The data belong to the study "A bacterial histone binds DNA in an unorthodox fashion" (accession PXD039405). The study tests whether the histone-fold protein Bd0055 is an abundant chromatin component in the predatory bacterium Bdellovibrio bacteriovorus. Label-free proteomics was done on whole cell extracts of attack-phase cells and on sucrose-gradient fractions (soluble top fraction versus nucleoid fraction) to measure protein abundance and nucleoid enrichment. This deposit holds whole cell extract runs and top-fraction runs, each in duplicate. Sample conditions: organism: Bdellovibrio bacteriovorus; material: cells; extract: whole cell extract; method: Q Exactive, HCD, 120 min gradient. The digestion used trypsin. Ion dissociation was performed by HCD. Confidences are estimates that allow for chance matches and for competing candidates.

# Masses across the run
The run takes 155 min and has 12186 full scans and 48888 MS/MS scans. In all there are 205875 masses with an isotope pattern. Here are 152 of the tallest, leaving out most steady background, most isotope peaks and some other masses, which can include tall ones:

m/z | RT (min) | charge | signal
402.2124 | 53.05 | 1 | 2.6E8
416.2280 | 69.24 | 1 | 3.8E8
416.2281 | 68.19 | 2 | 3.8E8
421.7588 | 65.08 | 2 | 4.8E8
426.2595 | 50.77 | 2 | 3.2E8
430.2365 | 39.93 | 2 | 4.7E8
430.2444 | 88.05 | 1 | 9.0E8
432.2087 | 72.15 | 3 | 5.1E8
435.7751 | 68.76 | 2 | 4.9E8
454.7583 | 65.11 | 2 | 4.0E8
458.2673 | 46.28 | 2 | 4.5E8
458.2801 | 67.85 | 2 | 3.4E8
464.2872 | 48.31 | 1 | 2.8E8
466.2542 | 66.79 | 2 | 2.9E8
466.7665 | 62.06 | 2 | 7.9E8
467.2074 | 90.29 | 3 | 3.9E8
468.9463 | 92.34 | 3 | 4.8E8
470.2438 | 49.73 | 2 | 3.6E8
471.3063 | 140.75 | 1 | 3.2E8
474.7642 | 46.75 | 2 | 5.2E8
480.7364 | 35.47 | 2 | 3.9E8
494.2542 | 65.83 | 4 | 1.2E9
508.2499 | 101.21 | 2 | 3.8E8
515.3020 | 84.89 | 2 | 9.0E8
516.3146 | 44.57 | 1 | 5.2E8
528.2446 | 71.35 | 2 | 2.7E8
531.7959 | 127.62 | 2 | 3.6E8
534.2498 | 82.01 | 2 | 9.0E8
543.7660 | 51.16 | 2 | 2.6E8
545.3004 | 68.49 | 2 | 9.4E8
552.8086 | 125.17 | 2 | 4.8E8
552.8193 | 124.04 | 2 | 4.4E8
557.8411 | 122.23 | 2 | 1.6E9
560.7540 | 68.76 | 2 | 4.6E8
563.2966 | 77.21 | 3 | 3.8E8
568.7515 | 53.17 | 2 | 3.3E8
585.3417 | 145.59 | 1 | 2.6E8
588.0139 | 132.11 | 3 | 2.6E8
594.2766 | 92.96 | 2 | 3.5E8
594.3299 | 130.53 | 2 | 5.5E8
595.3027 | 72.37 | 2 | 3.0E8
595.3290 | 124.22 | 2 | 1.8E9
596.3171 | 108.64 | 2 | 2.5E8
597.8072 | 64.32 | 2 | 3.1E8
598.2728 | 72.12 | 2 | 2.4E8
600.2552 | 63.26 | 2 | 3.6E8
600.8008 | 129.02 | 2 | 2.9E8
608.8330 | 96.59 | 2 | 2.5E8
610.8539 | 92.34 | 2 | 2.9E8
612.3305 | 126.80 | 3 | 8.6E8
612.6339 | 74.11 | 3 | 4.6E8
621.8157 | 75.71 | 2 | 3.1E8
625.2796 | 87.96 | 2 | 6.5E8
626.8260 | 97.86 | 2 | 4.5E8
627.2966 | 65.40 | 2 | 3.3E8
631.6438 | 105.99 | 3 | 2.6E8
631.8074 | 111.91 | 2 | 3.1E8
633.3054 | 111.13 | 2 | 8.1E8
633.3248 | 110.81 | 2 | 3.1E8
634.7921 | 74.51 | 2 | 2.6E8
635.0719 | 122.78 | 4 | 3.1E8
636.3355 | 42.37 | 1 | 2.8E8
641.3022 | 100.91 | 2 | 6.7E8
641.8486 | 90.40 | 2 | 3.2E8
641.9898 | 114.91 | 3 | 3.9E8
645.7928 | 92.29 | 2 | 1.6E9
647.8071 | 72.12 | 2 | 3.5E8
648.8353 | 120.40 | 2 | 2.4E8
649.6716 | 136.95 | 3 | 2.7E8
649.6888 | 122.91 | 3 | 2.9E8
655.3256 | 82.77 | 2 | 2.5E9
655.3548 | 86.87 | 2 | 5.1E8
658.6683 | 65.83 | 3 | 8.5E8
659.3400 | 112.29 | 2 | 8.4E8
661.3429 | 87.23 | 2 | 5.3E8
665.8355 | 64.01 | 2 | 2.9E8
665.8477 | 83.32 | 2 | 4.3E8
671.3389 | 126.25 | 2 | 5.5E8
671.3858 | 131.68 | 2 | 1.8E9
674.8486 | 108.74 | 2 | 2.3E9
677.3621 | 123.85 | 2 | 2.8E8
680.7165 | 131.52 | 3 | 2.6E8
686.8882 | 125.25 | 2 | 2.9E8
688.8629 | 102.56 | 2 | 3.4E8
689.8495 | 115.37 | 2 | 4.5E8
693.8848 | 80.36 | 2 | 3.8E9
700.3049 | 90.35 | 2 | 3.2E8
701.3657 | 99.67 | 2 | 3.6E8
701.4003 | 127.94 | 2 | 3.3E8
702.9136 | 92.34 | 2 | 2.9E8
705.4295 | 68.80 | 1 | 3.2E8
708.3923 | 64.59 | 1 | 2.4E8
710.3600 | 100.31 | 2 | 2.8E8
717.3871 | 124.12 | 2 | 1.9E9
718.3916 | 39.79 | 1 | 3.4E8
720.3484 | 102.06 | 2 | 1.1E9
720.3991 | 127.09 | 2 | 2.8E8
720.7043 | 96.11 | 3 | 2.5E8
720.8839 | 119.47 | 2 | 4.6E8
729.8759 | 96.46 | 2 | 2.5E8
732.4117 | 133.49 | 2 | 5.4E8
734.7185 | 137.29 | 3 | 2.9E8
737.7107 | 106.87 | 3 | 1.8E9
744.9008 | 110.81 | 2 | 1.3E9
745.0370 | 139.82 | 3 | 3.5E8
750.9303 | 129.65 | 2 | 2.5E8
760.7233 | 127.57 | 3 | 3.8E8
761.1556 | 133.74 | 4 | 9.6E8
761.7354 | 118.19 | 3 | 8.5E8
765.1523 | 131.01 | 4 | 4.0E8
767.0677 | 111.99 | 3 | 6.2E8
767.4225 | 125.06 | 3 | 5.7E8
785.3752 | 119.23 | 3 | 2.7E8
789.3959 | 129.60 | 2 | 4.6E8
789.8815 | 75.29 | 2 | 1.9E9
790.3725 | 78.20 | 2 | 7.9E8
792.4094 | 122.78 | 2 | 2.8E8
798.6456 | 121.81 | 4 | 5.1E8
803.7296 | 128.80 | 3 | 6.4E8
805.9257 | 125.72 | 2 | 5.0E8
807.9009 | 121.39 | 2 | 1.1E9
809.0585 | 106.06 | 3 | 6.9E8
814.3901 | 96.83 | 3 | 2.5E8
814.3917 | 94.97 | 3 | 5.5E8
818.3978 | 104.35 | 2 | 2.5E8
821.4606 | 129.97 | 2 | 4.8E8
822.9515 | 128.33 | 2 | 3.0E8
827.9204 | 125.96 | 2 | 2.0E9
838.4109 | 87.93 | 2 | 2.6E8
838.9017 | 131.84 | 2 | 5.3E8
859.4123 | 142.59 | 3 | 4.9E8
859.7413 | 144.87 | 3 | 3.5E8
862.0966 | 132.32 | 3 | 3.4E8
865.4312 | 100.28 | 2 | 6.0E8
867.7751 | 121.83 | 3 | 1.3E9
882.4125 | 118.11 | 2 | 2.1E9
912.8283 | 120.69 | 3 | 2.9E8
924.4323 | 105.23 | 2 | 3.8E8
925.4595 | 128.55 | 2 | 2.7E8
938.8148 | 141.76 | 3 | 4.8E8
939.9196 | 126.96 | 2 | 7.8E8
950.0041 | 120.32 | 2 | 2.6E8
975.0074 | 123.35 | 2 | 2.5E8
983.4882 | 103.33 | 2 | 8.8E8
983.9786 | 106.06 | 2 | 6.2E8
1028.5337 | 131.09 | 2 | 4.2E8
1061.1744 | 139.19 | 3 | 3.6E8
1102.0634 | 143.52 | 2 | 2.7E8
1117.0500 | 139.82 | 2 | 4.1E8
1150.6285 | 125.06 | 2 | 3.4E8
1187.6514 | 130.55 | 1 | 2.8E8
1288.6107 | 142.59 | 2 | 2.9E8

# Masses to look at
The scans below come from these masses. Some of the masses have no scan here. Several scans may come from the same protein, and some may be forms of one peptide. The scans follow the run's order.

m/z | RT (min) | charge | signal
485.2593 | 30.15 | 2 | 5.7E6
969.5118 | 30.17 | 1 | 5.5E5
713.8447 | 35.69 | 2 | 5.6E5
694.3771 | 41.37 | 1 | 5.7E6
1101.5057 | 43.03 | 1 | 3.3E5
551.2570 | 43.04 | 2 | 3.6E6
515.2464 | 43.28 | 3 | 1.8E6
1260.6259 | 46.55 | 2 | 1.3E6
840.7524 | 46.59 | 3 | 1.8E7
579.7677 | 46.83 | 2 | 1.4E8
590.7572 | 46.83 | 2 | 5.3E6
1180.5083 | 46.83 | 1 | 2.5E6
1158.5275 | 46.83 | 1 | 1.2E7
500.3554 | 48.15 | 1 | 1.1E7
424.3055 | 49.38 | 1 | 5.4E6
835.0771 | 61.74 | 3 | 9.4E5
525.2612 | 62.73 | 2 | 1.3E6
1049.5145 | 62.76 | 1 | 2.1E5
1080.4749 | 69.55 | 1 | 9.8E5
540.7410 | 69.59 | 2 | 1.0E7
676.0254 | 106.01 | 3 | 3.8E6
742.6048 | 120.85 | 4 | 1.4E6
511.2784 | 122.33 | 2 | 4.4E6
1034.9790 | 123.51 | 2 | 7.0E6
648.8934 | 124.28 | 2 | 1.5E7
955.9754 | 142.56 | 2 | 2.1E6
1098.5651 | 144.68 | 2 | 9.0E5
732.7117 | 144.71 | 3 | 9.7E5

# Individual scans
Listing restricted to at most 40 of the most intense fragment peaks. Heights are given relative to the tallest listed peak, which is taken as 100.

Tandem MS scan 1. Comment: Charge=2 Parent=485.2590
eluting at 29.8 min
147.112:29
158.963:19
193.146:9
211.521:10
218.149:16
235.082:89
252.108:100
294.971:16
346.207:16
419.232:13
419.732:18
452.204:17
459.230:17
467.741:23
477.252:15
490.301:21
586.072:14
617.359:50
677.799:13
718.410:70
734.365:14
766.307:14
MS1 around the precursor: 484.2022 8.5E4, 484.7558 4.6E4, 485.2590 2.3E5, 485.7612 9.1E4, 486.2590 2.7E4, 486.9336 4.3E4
Interpreted peaks: 147.112 = y1, 218.149 = y2, 346.207 = y4, 617.359 = y7, 718.410 = y8, 252.108 = b2, 419.232 = y9-18^2+, 235.082 = b2-17
Putative peptide: NHTGITGAAK, very strong
From: Uncharacterized protein (Bd1956, Q6MLQ1)

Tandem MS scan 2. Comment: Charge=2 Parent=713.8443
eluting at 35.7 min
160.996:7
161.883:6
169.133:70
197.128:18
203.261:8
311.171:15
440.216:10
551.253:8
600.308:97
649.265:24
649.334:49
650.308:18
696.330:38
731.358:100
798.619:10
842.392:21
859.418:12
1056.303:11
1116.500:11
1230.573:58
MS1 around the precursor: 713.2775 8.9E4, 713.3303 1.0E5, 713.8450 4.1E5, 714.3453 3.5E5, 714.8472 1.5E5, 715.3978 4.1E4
Interpreted peaks: 731.358 = y6, 859.418 = y7, 1116.500 = y9, 1230.573 = y10, 197.128 = b2, 311.171 = b3, 440.216 = b4, 696.330 = b6, 842.392 = y7-17, 551.253 = b5-17, 169.133 = a2
Putative peptide: PVNEQQPQTEEK, strong
From: Sec-independent protein translocase protein TatA (tatA, Q6MK41)

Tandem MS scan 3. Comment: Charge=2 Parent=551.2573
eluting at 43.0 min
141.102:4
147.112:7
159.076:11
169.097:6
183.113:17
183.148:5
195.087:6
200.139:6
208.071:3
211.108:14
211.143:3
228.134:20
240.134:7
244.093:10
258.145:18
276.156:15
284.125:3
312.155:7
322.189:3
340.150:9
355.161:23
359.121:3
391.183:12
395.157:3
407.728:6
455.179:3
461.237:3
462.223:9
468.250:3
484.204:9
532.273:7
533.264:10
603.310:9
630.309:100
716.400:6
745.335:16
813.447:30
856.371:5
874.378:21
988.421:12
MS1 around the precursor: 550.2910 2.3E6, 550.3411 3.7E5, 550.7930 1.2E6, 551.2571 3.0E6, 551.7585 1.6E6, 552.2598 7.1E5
Interpreted peaks: 147.112 = y1, 276.156 = y2, 391.183 = y3, 462.223 = y4, 630.309 = y6, 745.335 = y7, 874.378 = y8, 988.421 = y9, 228.134 = b2, 258.145 = y2-18, 856.371 = y8-18, 211.108 = b2-17, 340.150 = b3-17, 455.179 = b4-17, 200.139 = a2, 141.102 = int. PA-28, 169.097 = int. PA, 240.134 = int. PAA, 244.093 = int. NE, 284.125 = int. DPA, 355.161 = int. DPAA, 359.121 = int. NED, 484.204 = int. PAADE
Putative peptide: LNEDPAADEK, very strong
From: Sec-independent protein translocase protein TatA (tatA, Q6MK41)

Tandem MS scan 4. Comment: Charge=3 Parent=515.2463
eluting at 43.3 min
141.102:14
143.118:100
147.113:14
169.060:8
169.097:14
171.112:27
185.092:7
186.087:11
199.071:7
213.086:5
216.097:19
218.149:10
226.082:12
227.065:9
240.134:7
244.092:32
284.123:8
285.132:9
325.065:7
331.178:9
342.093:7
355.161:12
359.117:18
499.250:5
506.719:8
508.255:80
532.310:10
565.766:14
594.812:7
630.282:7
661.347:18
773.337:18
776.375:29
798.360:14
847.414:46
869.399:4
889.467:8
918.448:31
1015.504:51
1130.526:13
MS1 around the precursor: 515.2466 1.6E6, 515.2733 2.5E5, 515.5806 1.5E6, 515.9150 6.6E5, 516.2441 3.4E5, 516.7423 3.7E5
Interpreted peaks: 147.113 = y1, 218.149 = y2, 532.310 = y4, 661.347 = y5, 331.178 = y5^2+, 776.375 = y6, 847.414 = y7, 918.448 = y8, 1015.504 = y9, 508.255 = y9^2+, 1130.526 = y10, 565.766 = y10^2+, 630.282 = y11^2+, 171.112 = b2, 499.250 = y9-18^2+, 143.118 = a2, 141.102 = int. PA-28, 169.097 = int. PA, 185.092 = int. DP-28, 213.086 = int. DP, 216.097 = int. NE-28, 226.082 = int. NE-18, 240.134 = int. PAA, 244.092 = int. NE, 284.123 = int. DPA, 355.161 = int. DPAA, 359.117 = int. NED
Putative peptide: GLNEDPAADEK(cam)EAK, moderate
From: Sec-independent protein translocase protein TatA (tatA, Q6MK41), if the peptide is right

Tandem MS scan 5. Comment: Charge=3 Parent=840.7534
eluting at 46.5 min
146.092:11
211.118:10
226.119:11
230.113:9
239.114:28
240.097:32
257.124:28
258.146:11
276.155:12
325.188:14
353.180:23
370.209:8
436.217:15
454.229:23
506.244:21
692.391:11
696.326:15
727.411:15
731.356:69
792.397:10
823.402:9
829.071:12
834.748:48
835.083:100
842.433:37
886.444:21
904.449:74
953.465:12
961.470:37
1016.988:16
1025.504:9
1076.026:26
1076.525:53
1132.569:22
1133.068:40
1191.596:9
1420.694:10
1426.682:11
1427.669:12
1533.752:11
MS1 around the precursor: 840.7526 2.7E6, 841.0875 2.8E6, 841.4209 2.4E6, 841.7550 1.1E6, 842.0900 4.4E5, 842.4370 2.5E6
Interpreted peaks: 276.155 = y2, 506.244 = y4, 731.356 = y6, 1426.682 = y12, 904.449 = y15^2+, 961.470 = y16^2+, 1025.504 = y17^2+, 1076.026 = y18^2+, 1132.569 = y19^2+, 257.124 = b2, 370.209 = b3, 258.146 = y2-18, 1016.988 = y17-17^2+, 239.114 = b2-18, 240.097 = b2-17, 353.180 = b3-17, 454.229 = b4-17, 696.326 = b6-17, 792.397 = b7-18, 886.444 = b15-18^2+, 834.748 = p-18^3+, 835.083 = p-17^3+, 226.119 = int. PQ, 230.113 = int. TQ, 1076.525 = y18^2+ 13C, 1133.068 = y19^2+ 13C
Putative peptide: QQITQNPQRPVNEQQPQTEEK, very strong
From: Sec-independent protein translocase protein TatA (tatA, Q6MK41)

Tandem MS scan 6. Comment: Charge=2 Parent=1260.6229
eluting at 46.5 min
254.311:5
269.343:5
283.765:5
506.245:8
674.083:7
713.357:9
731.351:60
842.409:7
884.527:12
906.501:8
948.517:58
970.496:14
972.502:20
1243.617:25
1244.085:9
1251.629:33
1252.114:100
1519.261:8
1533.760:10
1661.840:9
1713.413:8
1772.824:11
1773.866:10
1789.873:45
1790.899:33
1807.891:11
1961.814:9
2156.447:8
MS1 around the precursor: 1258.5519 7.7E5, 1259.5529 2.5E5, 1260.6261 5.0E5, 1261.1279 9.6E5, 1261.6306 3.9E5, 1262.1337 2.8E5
Compared with scan 2, this peptide measures about 1093.56 Da heavier. Shared peaks include scan 2's y6. Shifted by that mass: that scan's b4 to 1533.760 (b13 here), b6 to 1789.873 (b15 here).
Interpreted peaks: 506.245 = y4, 731.351 = y6, 1807.891 = y15, 713.357 = b6, 1533.760 = b13, 1661.840 = b14, 1789.873 = b15, 1790.899 = y15-17, 1251.629 = p-18^2+, 1252.114 = p-17^2+
Putative peptide: QQITQNPQRPVNEQQPQTEEK, strong
From: Sec-independent protein translocase protein TatA (tatA, Q6MK41)

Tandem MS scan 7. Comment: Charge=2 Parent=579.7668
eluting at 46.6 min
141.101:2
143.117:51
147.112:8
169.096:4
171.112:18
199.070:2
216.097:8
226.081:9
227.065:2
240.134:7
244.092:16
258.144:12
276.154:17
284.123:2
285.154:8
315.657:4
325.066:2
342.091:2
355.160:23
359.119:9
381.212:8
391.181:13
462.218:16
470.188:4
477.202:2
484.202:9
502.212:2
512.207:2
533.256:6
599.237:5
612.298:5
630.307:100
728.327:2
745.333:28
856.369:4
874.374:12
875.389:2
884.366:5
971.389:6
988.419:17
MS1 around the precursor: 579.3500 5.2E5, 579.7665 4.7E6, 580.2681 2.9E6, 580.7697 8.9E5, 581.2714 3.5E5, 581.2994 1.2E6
Against scan 3, the neutral mass is about 57.02 Da heavier. Recurring here: scan 3's y1, y2, y3, y4, y6, y7, y8 and y9. Moved by the same mass: that scan's b2 to 285.154 (b3 here).
Interpreted peaks: 147.112 = y1, 276.154 = y2, 391.181 = y3, 462.218 = y4, 533.256 = y5, 630.307 = y6, 315.657 = y6^2+, 745.333 = y7, 874.374 = y8, 988.419 = y9, 171.112 = b2, 285.154 = b3, 258.144 = y2-18, 612.298 = y6-18, 856.369 = y8-18, 971.389 = y9-17, 143.117 = a2, 141.101 = int. PA-28, 169.096 = int. PA, 216.097 = int. NE-28, 226.081 = int. NE-18, 240.134 = int. PAA, 244.092 = int. NE, 284.123 = int. DPA, 355.160 = int. DPAA, 359.119 = int. NED, 484.202 = int. PAADE
Putative peptide: GLNEDPAADEK, very strong
From: Sec-independent protein translocase protein TatA (tatA, Q6MK41)

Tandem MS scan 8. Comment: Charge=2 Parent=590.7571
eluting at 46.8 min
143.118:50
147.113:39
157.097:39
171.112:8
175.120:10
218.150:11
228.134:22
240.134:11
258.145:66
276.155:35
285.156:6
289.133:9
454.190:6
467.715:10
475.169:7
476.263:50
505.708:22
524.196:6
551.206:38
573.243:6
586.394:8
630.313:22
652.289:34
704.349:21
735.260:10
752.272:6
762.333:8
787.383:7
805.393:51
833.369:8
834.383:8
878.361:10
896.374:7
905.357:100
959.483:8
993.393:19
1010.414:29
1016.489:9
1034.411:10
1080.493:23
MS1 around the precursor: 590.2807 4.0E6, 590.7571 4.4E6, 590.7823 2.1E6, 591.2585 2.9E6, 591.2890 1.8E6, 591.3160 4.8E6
Compared with scan 7, the neutral mass is about 21.98 Da heavier. Recurring here: scan 7's b2, b3, y1, y2 and y6. Moved by the same mass: scan 7's y8 to 896.374, y9 to 1010.414.
Interpreted peaks: 147.113 = y1, 276.155 = y2, 630.313 = y6, 896.374 = y8, 1010.414 = y9, 505.708 = y9^2+, 171.112 = b2, 285.156 = b3, 551.206 = b5, 905.357 = b9, 1034.411 = b10, 258.145 = y2-18, 878.361 = y8-18, 993.393 = y9-17, 143.118 = a2, 228.134 = int. LN, 240.134 = int. PAA
Putative peptide: GLNEDPAADEK, carrying a sodium ion in place of a proton (+21.982 Da) at an undetermined site, strong
From: Sec-independent protein translocase protein TatA (tatA, Q6MK41)

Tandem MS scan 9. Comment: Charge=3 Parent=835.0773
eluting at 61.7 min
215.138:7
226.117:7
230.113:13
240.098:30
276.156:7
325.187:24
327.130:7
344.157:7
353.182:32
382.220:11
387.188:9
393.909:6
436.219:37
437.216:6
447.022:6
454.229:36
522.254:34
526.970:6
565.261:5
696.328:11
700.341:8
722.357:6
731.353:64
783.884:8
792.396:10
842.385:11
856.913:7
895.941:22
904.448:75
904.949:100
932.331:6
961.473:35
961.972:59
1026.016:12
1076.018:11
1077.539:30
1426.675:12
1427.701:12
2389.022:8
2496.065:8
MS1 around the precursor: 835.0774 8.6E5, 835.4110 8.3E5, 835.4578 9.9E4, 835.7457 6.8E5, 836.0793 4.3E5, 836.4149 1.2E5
Relative to scan 5, this peptide measures about 17.03 Da lighter. The peaks in common include that scan's y2, y6, y12, y15^2+, y16^2+ and y18^2+. Moved by the same mass: scan 5's b2 to 240.098, b3 to 353.182.
Interpreted peaks: 276.156 = y2, 731.353 = y6, 1426.675 = y12, 904.448 = y15^2+, 961.473 = y16^2+, 1076.018 = y18^2+, 240.098 = b2, 353.182 = b3, 454.229 = b4, 696.328 = b6, 1077.539 = b9, 387.188 = y3-18, 842.385 = y7-17, 895.941 = y15-17^2+, 436.219 = b4-18, 565.261 = b5-17, 325.187 = a3, 215.138 = int. IT, 226.117 = int. PQ, 230.113 = int. TQ, 344.157 = int. TQN, 382.220 = int. PQR, 904.949 = y15^2+ 13C, 961.972 = y16^2+ 13C
Putative peptide: (pyro)-QQITQNPQRPVNEQQPQTEEK, strong
From: Sec-independent protein translocase protein TatA (tatA, Q6MK41)

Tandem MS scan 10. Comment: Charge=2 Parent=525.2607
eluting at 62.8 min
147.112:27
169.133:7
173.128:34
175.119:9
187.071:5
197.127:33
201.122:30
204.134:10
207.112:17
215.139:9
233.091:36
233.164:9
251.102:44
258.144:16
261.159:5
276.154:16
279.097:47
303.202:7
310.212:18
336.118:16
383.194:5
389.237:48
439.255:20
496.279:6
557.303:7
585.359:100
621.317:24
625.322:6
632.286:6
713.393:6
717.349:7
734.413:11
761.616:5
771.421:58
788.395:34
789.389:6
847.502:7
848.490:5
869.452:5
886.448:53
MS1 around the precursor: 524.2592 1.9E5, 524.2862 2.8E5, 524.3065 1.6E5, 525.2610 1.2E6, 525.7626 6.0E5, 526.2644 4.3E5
Interpreted peaks: 147.112 = y1, 276.154 = y2, 389.237 = y3, 585.359 = y5, 771.421 = y7, 886.448 = y8, 279.097 = b2, 336.118 = b3, 258.144 = y2-18, 251.102 = a2, 169.133 = int. PV-28, 187.071 = int. GE, 197.127 = int. PV, 310.212 = int. PVL, 383.194 = int. GEPV, 439.255 = int. EPVL
Putative peptide: YDGEPVLEK, very strong
From: Hydrolase, alpha/beta fold family (pcbD, Q6MRP5)

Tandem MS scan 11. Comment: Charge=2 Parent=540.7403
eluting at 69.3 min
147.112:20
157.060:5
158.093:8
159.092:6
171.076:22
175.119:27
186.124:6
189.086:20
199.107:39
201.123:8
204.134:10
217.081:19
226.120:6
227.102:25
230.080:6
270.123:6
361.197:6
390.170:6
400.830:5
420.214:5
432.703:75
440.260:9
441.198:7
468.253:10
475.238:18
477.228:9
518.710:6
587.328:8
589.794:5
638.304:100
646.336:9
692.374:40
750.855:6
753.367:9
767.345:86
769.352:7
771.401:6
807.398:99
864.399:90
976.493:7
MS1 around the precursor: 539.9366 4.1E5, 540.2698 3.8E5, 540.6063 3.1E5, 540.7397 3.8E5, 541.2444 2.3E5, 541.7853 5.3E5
Interpreted peaks: 175.119 = y1, 361.197 = y2, 475.238 = y3, 638.304 = y4, 767.345 = y5, 864.399 = y6, 432.703 = y6^2+, 217.081 = b2, 158.093 = y1-17, 189.086 = a2, 199.107 = int. PE-28, 227.102 = int. PE, 159.092 = immonium W
Putative peptide: TDPEYNWR, very strong
From: Uncharacterized protein (Bd1956, Q6MLQ1)

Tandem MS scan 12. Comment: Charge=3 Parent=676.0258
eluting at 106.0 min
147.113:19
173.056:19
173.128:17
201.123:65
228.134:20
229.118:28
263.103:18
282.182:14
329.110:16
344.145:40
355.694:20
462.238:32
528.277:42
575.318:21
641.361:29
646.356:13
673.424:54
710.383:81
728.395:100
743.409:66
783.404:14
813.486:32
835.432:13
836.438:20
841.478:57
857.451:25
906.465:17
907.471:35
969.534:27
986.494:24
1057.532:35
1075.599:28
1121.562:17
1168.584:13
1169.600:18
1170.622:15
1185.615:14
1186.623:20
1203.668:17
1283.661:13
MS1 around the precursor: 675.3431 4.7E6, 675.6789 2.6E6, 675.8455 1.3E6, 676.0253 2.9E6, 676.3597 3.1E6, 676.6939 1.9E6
Interpreted peaks: 147.113 = y1, 462.238 = y3, 575.318 = y4, 646.356 = y5, 743.409 = y6, 857.451 = y7, 986.494 = y8, 1057.532 = y9, 528.277 = b4, 641.361 = b5, 728.395 = b6, 841.478 = b7, 969.534 = b8, 1283.661 = b11, 710.383 = b6-18, 355.694 = b6-18^2+, 813.486 = a7, 173.128 = int. IS-28, 201.123 = int. IS, 282.182 = int. PAI
Putative peptide: RLEEISIQAENPAIWEK, very strong
From: Peptide chain release factor 2 (prfB, A0A1Z3N9J7)

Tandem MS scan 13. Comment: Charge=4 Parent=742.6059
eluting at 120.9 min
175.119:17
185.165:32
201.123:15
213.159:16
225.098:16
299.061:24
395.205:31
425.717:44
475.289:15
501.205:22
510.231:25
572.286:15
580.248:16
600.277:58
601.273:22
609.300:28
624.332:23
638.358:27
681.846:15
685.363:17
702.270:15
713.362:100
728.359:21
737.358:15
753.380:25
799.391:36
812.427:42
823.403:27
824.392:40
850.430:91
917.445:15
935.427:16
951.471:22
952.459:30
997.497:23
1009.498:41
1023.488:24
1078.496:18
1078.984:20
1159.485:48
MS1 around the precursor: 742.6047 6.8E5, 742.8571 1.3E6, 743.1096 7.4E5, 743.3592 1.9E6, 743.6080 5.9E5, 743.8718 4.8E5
Interpreted peaks: 475.289 = y4, 638.358 = y5, 753.380 = y6, 850.430 = y7, 425.717 = y7^2+, 997.497 = y8, 1078.496 = y18^2+, 225.098 = b2, 501.205 = b4, 600.277 = b5, 713.362 = b6, 812.427 = b7, 572.286 = a5, 685.363 = a6, 185.165 = int. VL-28, 213.159 = int. VL, 702.270 = int. PYGSHC(cam)
Putative peptide: HSEFVLVPYGSHC(cam)TQLDFPDYTNLK, strong
From: Hydrolase, alpha/beta fold family (pcbD, Q6MRP5)

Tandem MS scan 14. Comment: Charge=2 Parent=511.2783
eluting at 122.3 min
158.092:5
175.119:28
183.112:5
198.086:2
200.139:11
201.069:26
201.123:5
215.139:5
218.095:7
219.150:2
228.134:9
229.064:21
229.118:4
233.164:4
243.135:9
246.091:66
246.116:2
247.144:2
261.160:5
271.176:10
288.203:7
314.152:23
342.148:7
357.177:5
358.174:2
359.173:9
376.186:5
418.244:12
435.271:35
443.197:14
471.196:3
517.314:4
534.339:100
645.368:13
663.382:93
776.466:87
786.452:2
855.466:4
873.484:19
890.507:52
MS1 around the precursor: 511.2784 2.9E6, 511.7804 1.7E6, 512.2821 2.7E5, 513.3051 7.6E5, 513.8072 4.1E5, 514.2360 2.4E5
Interpreted peaks: 175.119 = y1, 288.203 = y2, 435.271 = y3, 534.339 = y4, 663.382 = y5, 776.466 = y6, 890.507 = y7, 246.091 = b2, 359.173 = b3, 158.092 = y1-17, 271.176 = y2-17, 418.244 = y3-17, 517.314 = y4-17, 645.368 = y5-18, 873.484 = y7-17, 229.064 = b2-17, 342.148 = b3-17, 218.095 = a2, 200.139 = int. NL-28, 201.123 = int. EV-28, 215.139 = int. LE-28, 219.150 = int. VF-28, 228.134 = int. NL, 229.118 = int. EV, 233.164 = int. FL-28, 243.135 = int. LE, 247.144 = int. VF, 261.160 = int. FL, 357.177 = int. NLE, 358.174 = int. EVF-18, 376.186 = int. EVF
Putative peptide: MNLEVFLR, very strong
From: Hydrolase, alpha/beta fold family (pcbD, Q6MRP5)

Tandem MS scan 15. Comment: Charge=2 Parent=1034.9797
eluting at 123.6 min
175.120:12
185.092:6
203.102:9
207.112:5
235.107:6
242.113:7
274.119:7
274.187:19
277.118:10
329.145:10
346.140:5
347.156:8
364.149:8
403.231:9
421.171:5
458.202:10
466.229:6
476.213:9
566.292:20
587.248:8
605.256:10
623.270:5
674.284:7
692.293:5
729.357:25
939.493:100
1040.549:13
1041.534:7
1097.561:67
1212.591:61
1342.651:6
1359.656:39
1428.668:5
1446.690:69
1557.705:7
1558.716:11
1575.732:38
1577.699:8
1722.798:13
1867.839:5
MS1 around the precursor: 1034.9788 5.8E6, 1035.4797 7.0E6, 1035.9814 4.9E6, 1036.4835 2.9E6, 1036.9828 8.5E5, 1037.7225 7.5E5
Interpreted peaks: 175.120 = y1, 274.187 = y2, 403.231 = y3, 566.292 = y4, 729.357 = y5, 939.493 = y7, 1040.549 = y8, 1097.561 = y9, 1212.591 = y10, 1359.656 = y11, 1446.690 = y12, 1575.732 = y13, 1722.798 = y14, 203.102 = b2, 347.156 = b4, 623.270 = b6, 1428.668 = y12-18, 1558.716 = y13-17, 185.092 = b2-18, 242.113 = b3-18, 329.145 = b4-18, 476.213 = b5-18, 605.256 = b6-18, 692.293 = b7-18, 207.112 = int. SF-28, 235.107 = int. SF, 277.118 = int. FE, 346.140 = int. SFE-18, 364.149 = int. SFE, 421.171 = int. GSFE
Putative peptide: TTGSFESFDGTPIYYEVR, very strong
From: Hydrolase, alpha/beta fold family (pcbD, Q6MRP5)

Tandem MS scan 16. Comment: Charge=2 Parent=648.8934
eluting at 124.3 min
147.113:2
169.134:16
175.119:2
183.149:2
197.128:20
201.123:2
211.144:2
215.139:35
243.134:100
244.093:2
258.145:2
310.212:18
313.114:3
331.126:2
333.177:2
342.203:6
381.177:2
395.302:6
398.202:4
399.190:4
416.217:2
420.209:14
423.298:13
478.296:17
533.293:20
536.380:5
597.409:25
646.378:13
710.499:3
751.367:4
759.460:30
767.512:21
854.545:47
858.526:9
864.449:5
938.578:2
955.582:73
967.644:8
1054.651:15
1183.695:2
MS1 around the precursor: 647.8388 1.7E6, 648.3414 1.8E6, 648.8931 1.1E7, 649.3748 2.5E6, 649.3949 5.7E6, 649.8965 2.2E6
Interpreted peaks: 147.113 = y1, 333.177 = y3, 420.209 = y4, 533.293 = y5, 646.378 = y6, 759.460 = y7, 858.526 = y8, 955.582 = y9, 478.296 = y9^2+, 1054.651 = y10, 1183.695 = y11, 243.134 = b2, 342.203 = b3, 258.145 = y2-18, 215.139 = a2, 169.134 = int. VP-28, 197.128 = int. VP, 201.123 = int. IS, 310.212 = int. PVL, 423.298 = int. PVLI, 536.380 = int. PVLII
Putative peptide: IEVPVLIISGEK, very strong
From: Hydrolase, alpha/beta fold family (pcbD, Q6MRP5)
Further peaks fit a co-eluting peptide: AGDSLSGLPLLVR (2+), giving 175.119 = y1, 244.093 = b3, 331.126 = b4, 597.409 = y5, 767.512 = y7, 854.545 = y8

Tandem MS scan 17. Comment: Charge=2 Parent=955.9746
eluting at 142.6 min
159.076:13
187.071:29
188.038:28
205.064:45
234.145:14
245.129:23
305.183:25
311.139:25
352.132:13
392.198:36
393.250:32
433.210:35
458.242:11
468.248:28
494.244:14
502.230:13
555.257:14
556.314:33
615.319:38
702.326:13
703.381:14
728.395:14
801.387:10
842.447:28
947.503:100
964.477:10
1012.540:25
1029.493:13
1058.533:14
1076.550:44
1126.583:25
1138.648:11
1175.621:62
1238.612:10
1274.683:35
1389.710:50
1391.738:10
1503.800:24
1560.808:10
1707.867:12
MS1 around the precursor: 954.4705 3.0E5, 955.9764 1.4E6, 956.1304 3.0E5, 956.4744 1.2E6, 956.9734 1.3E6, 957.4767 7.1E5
Interpreted peaks: 393.250 = y3, 556.314 = y4, 703.381 = y5, 947.503 = y7, 1076.550 = y8, 1175.621 = y9, 1274.683 = y10, 1389.710 = y11, 205.064 = b2, 352.132 = b3, 1058.533 = y8-18, 458.242 = b5-64, 245.129 = int. PF, 311.139 = int. FY, 392.198 = int. PFF, 433.210 = int. FGLD, 555.257 = int. PFFY, 702.326 = int. PFFYF
Putative peptide: GM(ox)FGLDVVEPFFYFVK, very strong
From: Hydrolase, alpha/beta fold family (pcbD, Q6MRP5)

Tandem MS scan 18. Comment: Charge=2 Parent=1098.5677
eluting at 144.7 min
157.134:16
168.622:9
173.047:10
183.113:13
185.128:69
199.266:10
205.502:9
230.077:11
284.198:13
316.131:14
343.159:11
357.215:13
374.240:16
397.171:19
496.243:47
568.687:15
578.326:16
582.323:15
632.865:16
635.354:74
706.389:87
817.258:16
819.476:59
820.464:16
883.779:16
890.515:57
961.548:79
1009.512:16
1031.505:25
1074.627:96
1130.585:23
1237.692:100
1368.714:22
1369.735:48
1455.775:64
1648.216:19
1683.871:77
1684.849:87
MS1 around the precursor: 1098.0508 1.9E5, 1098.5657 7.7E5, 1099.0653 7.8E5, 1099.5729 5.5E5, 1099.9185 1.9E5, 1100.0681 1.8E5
Interpreted peaks: 374.240 = y3, 578.326 = y5, 635.354 = y6, 706.389 = y7, 819.476 = y8, 890.515 = y9, 961.548 = y10, 1074.627 = y11, 1237.692 = y12, 1368.714 = y13, 1455.775 = y14, 1683.871 = y16, 185.128 = b2, 284.198 = b3, 357.215 = y3-17, 496.243 = b5-17, 157.134 = a2, 230.077 = int. DN, 316.131 = int. PMS
Putative peptide: LAVDNPMSMYIAALAGGFNLK, very strong
From: Hydrolase, alpha/beta fold family (pcbD, Q6MRP5)

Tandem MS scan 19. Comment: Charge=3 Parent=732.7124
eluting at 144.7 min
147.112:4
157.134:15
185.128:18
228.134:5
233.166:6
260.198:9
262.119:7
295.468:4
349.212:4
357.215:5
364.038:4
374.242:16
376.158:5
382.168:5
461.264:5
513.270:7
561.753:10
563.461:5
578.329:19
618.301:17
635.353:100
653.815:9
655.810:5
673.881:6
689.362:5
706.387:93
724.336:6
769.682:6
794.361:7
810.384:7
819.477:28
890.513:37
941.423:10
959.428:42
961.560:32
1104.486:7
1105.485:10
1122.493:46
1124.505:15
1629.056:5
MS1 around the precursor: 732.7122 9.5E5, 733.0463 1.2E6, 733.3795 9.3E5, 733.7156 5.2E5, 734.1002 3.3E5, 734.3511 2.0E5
The same neutral mass as scan 18, at another charge and at about the same time. Shared peaks include that scan's b2, y3, y5, y6, y7, y8, y9 and y10.
Interpreted peaks: 147.112 = y1, 260.198 = y2, 374.242 = y3, 578.329 = y5, 635.353 = y6, 706.387 = y7, 819.477 = y8, 890.513 = y9, 961.560 = y10, 185.128 = b2, 513.270 = b5, 959.428 = b9, 1122.493 = b10, 357.215 = y3-17, 689.362 = y7-17, 724.336 = b7-17, 810.384 = b8-18, 941.423 = b9-18, 1104.486 = b10-18, 1105.485 = b10-17, 157.134 = a2, 228.134 = int. NL, 262.119 = int. FN
Putative peptide: LAVDNPMSMYIAALAGGFNLK, very strong
From: Hydrolase, alpha/beta fold family (pcbD, Q6MRP5)

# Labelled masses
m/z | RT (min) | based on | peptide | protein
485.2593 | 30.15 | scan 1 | NHTGITGAAK | Uncharacterized protein (Q6MLQ1)
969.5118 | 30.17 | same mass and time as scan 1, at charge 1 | NHTGITGAAK | Uncharacterized protein (Q6MLQ1)
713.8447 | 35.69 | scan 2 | PVNEQQPQTEEK | tatA
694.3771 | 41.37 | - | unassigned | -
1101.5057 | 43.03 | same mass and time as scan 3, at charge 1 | LNEDPAADEK | tatA
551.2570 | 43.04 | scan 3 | LNEDPAADEK | tatA
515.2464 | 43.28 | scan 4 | GLNEDPAADEK(cam)EAK (uncertain) | tatA, if the peptide is right
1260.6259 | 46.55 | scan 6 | QQITQNPQRPVNEQQPQTEEK | tatA
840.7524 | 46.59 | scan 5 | QQITQNPQRPVNEQQPQTEEK | tatA
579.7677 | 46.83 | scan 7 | GLNEDPAADEK | tatA
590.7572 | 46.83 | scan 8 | GLNEDPAADEK plus a sodium ion in place of a proton (+21.982 Da), site not determined | tatA
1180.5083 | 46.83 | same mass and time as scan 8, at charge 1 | GLNEDPAADEK, carrying a sodium ion in place of a proton (+21.982 Da) at an undetermined site | tatA
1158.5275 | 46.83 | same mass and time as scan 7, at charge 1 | GLNEDPAADEK | tatA
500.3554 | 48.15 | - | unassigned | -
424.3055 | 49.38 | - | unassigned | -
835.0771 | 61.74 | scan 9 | (pyro)-QQITQNPQRPVNEQQPQTEEK | tatA
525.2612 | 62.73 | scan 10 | YDGEPVLEK | pcbD
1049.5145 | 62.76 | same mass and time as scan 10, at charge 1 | YDGEPVLEK | pcbD
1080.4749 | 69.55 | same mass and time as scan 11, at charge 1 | TDPEYNWR | Uncharacterized protein (Q6MLQ1)
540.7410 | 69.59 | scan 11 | TDPEYNWR | Uncharacterized protein (Q6MLQ1)
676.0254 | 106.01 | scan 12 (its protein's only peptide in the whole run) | RLEEISIQAENPAIWEK | prfB (rests on one peptide)
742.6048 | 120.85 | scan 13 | HSEFVLVPYGSHC(cam)TQLDFPDYTNLK | pcbD
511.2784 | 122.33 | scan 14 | MNLEVFLR | pcbD
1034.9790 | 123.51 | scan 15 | TTGSFESFDGTPIYYEVR | pcbD
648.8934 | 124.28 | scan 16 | IEVPVLIISGEK | pcbD
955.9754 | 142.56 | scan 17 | GM(ox)FGLDVVEPFFYFVK | pcbD
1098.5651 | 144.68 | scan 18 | LAVDNPMSMYIAALAGGFNLK | pcbD
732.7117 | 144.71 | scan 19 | LAVDNPMSMYIAALAGGFNLK | pcbD

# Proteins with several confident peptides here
- Scans 1 and 11: 2 peptides of Uncharacterized protein (Bd1956, Q6MLQ1). These scans cover residues 43-60 of its 64 residues.
- Scans 2, 3, 5, 6, 7, 8 and 9: 4 peptides of Sec-independent protein translocase protein TatA (tatA, Q6MK41). These scans cover residues 41-51 and 55-75 of its 81 residues. Scan 4 may belong here too.
- Scans 10, 13, 14, 15, 16, 17, 18 and 19: 7 peptides of Hydrolase, alpha/beta fold family (pcbD, Q6MRP5). These scans cover residues 7-24, 136-151, 167-187, 204-211, 219-239 and 257-281 of its 294 residues.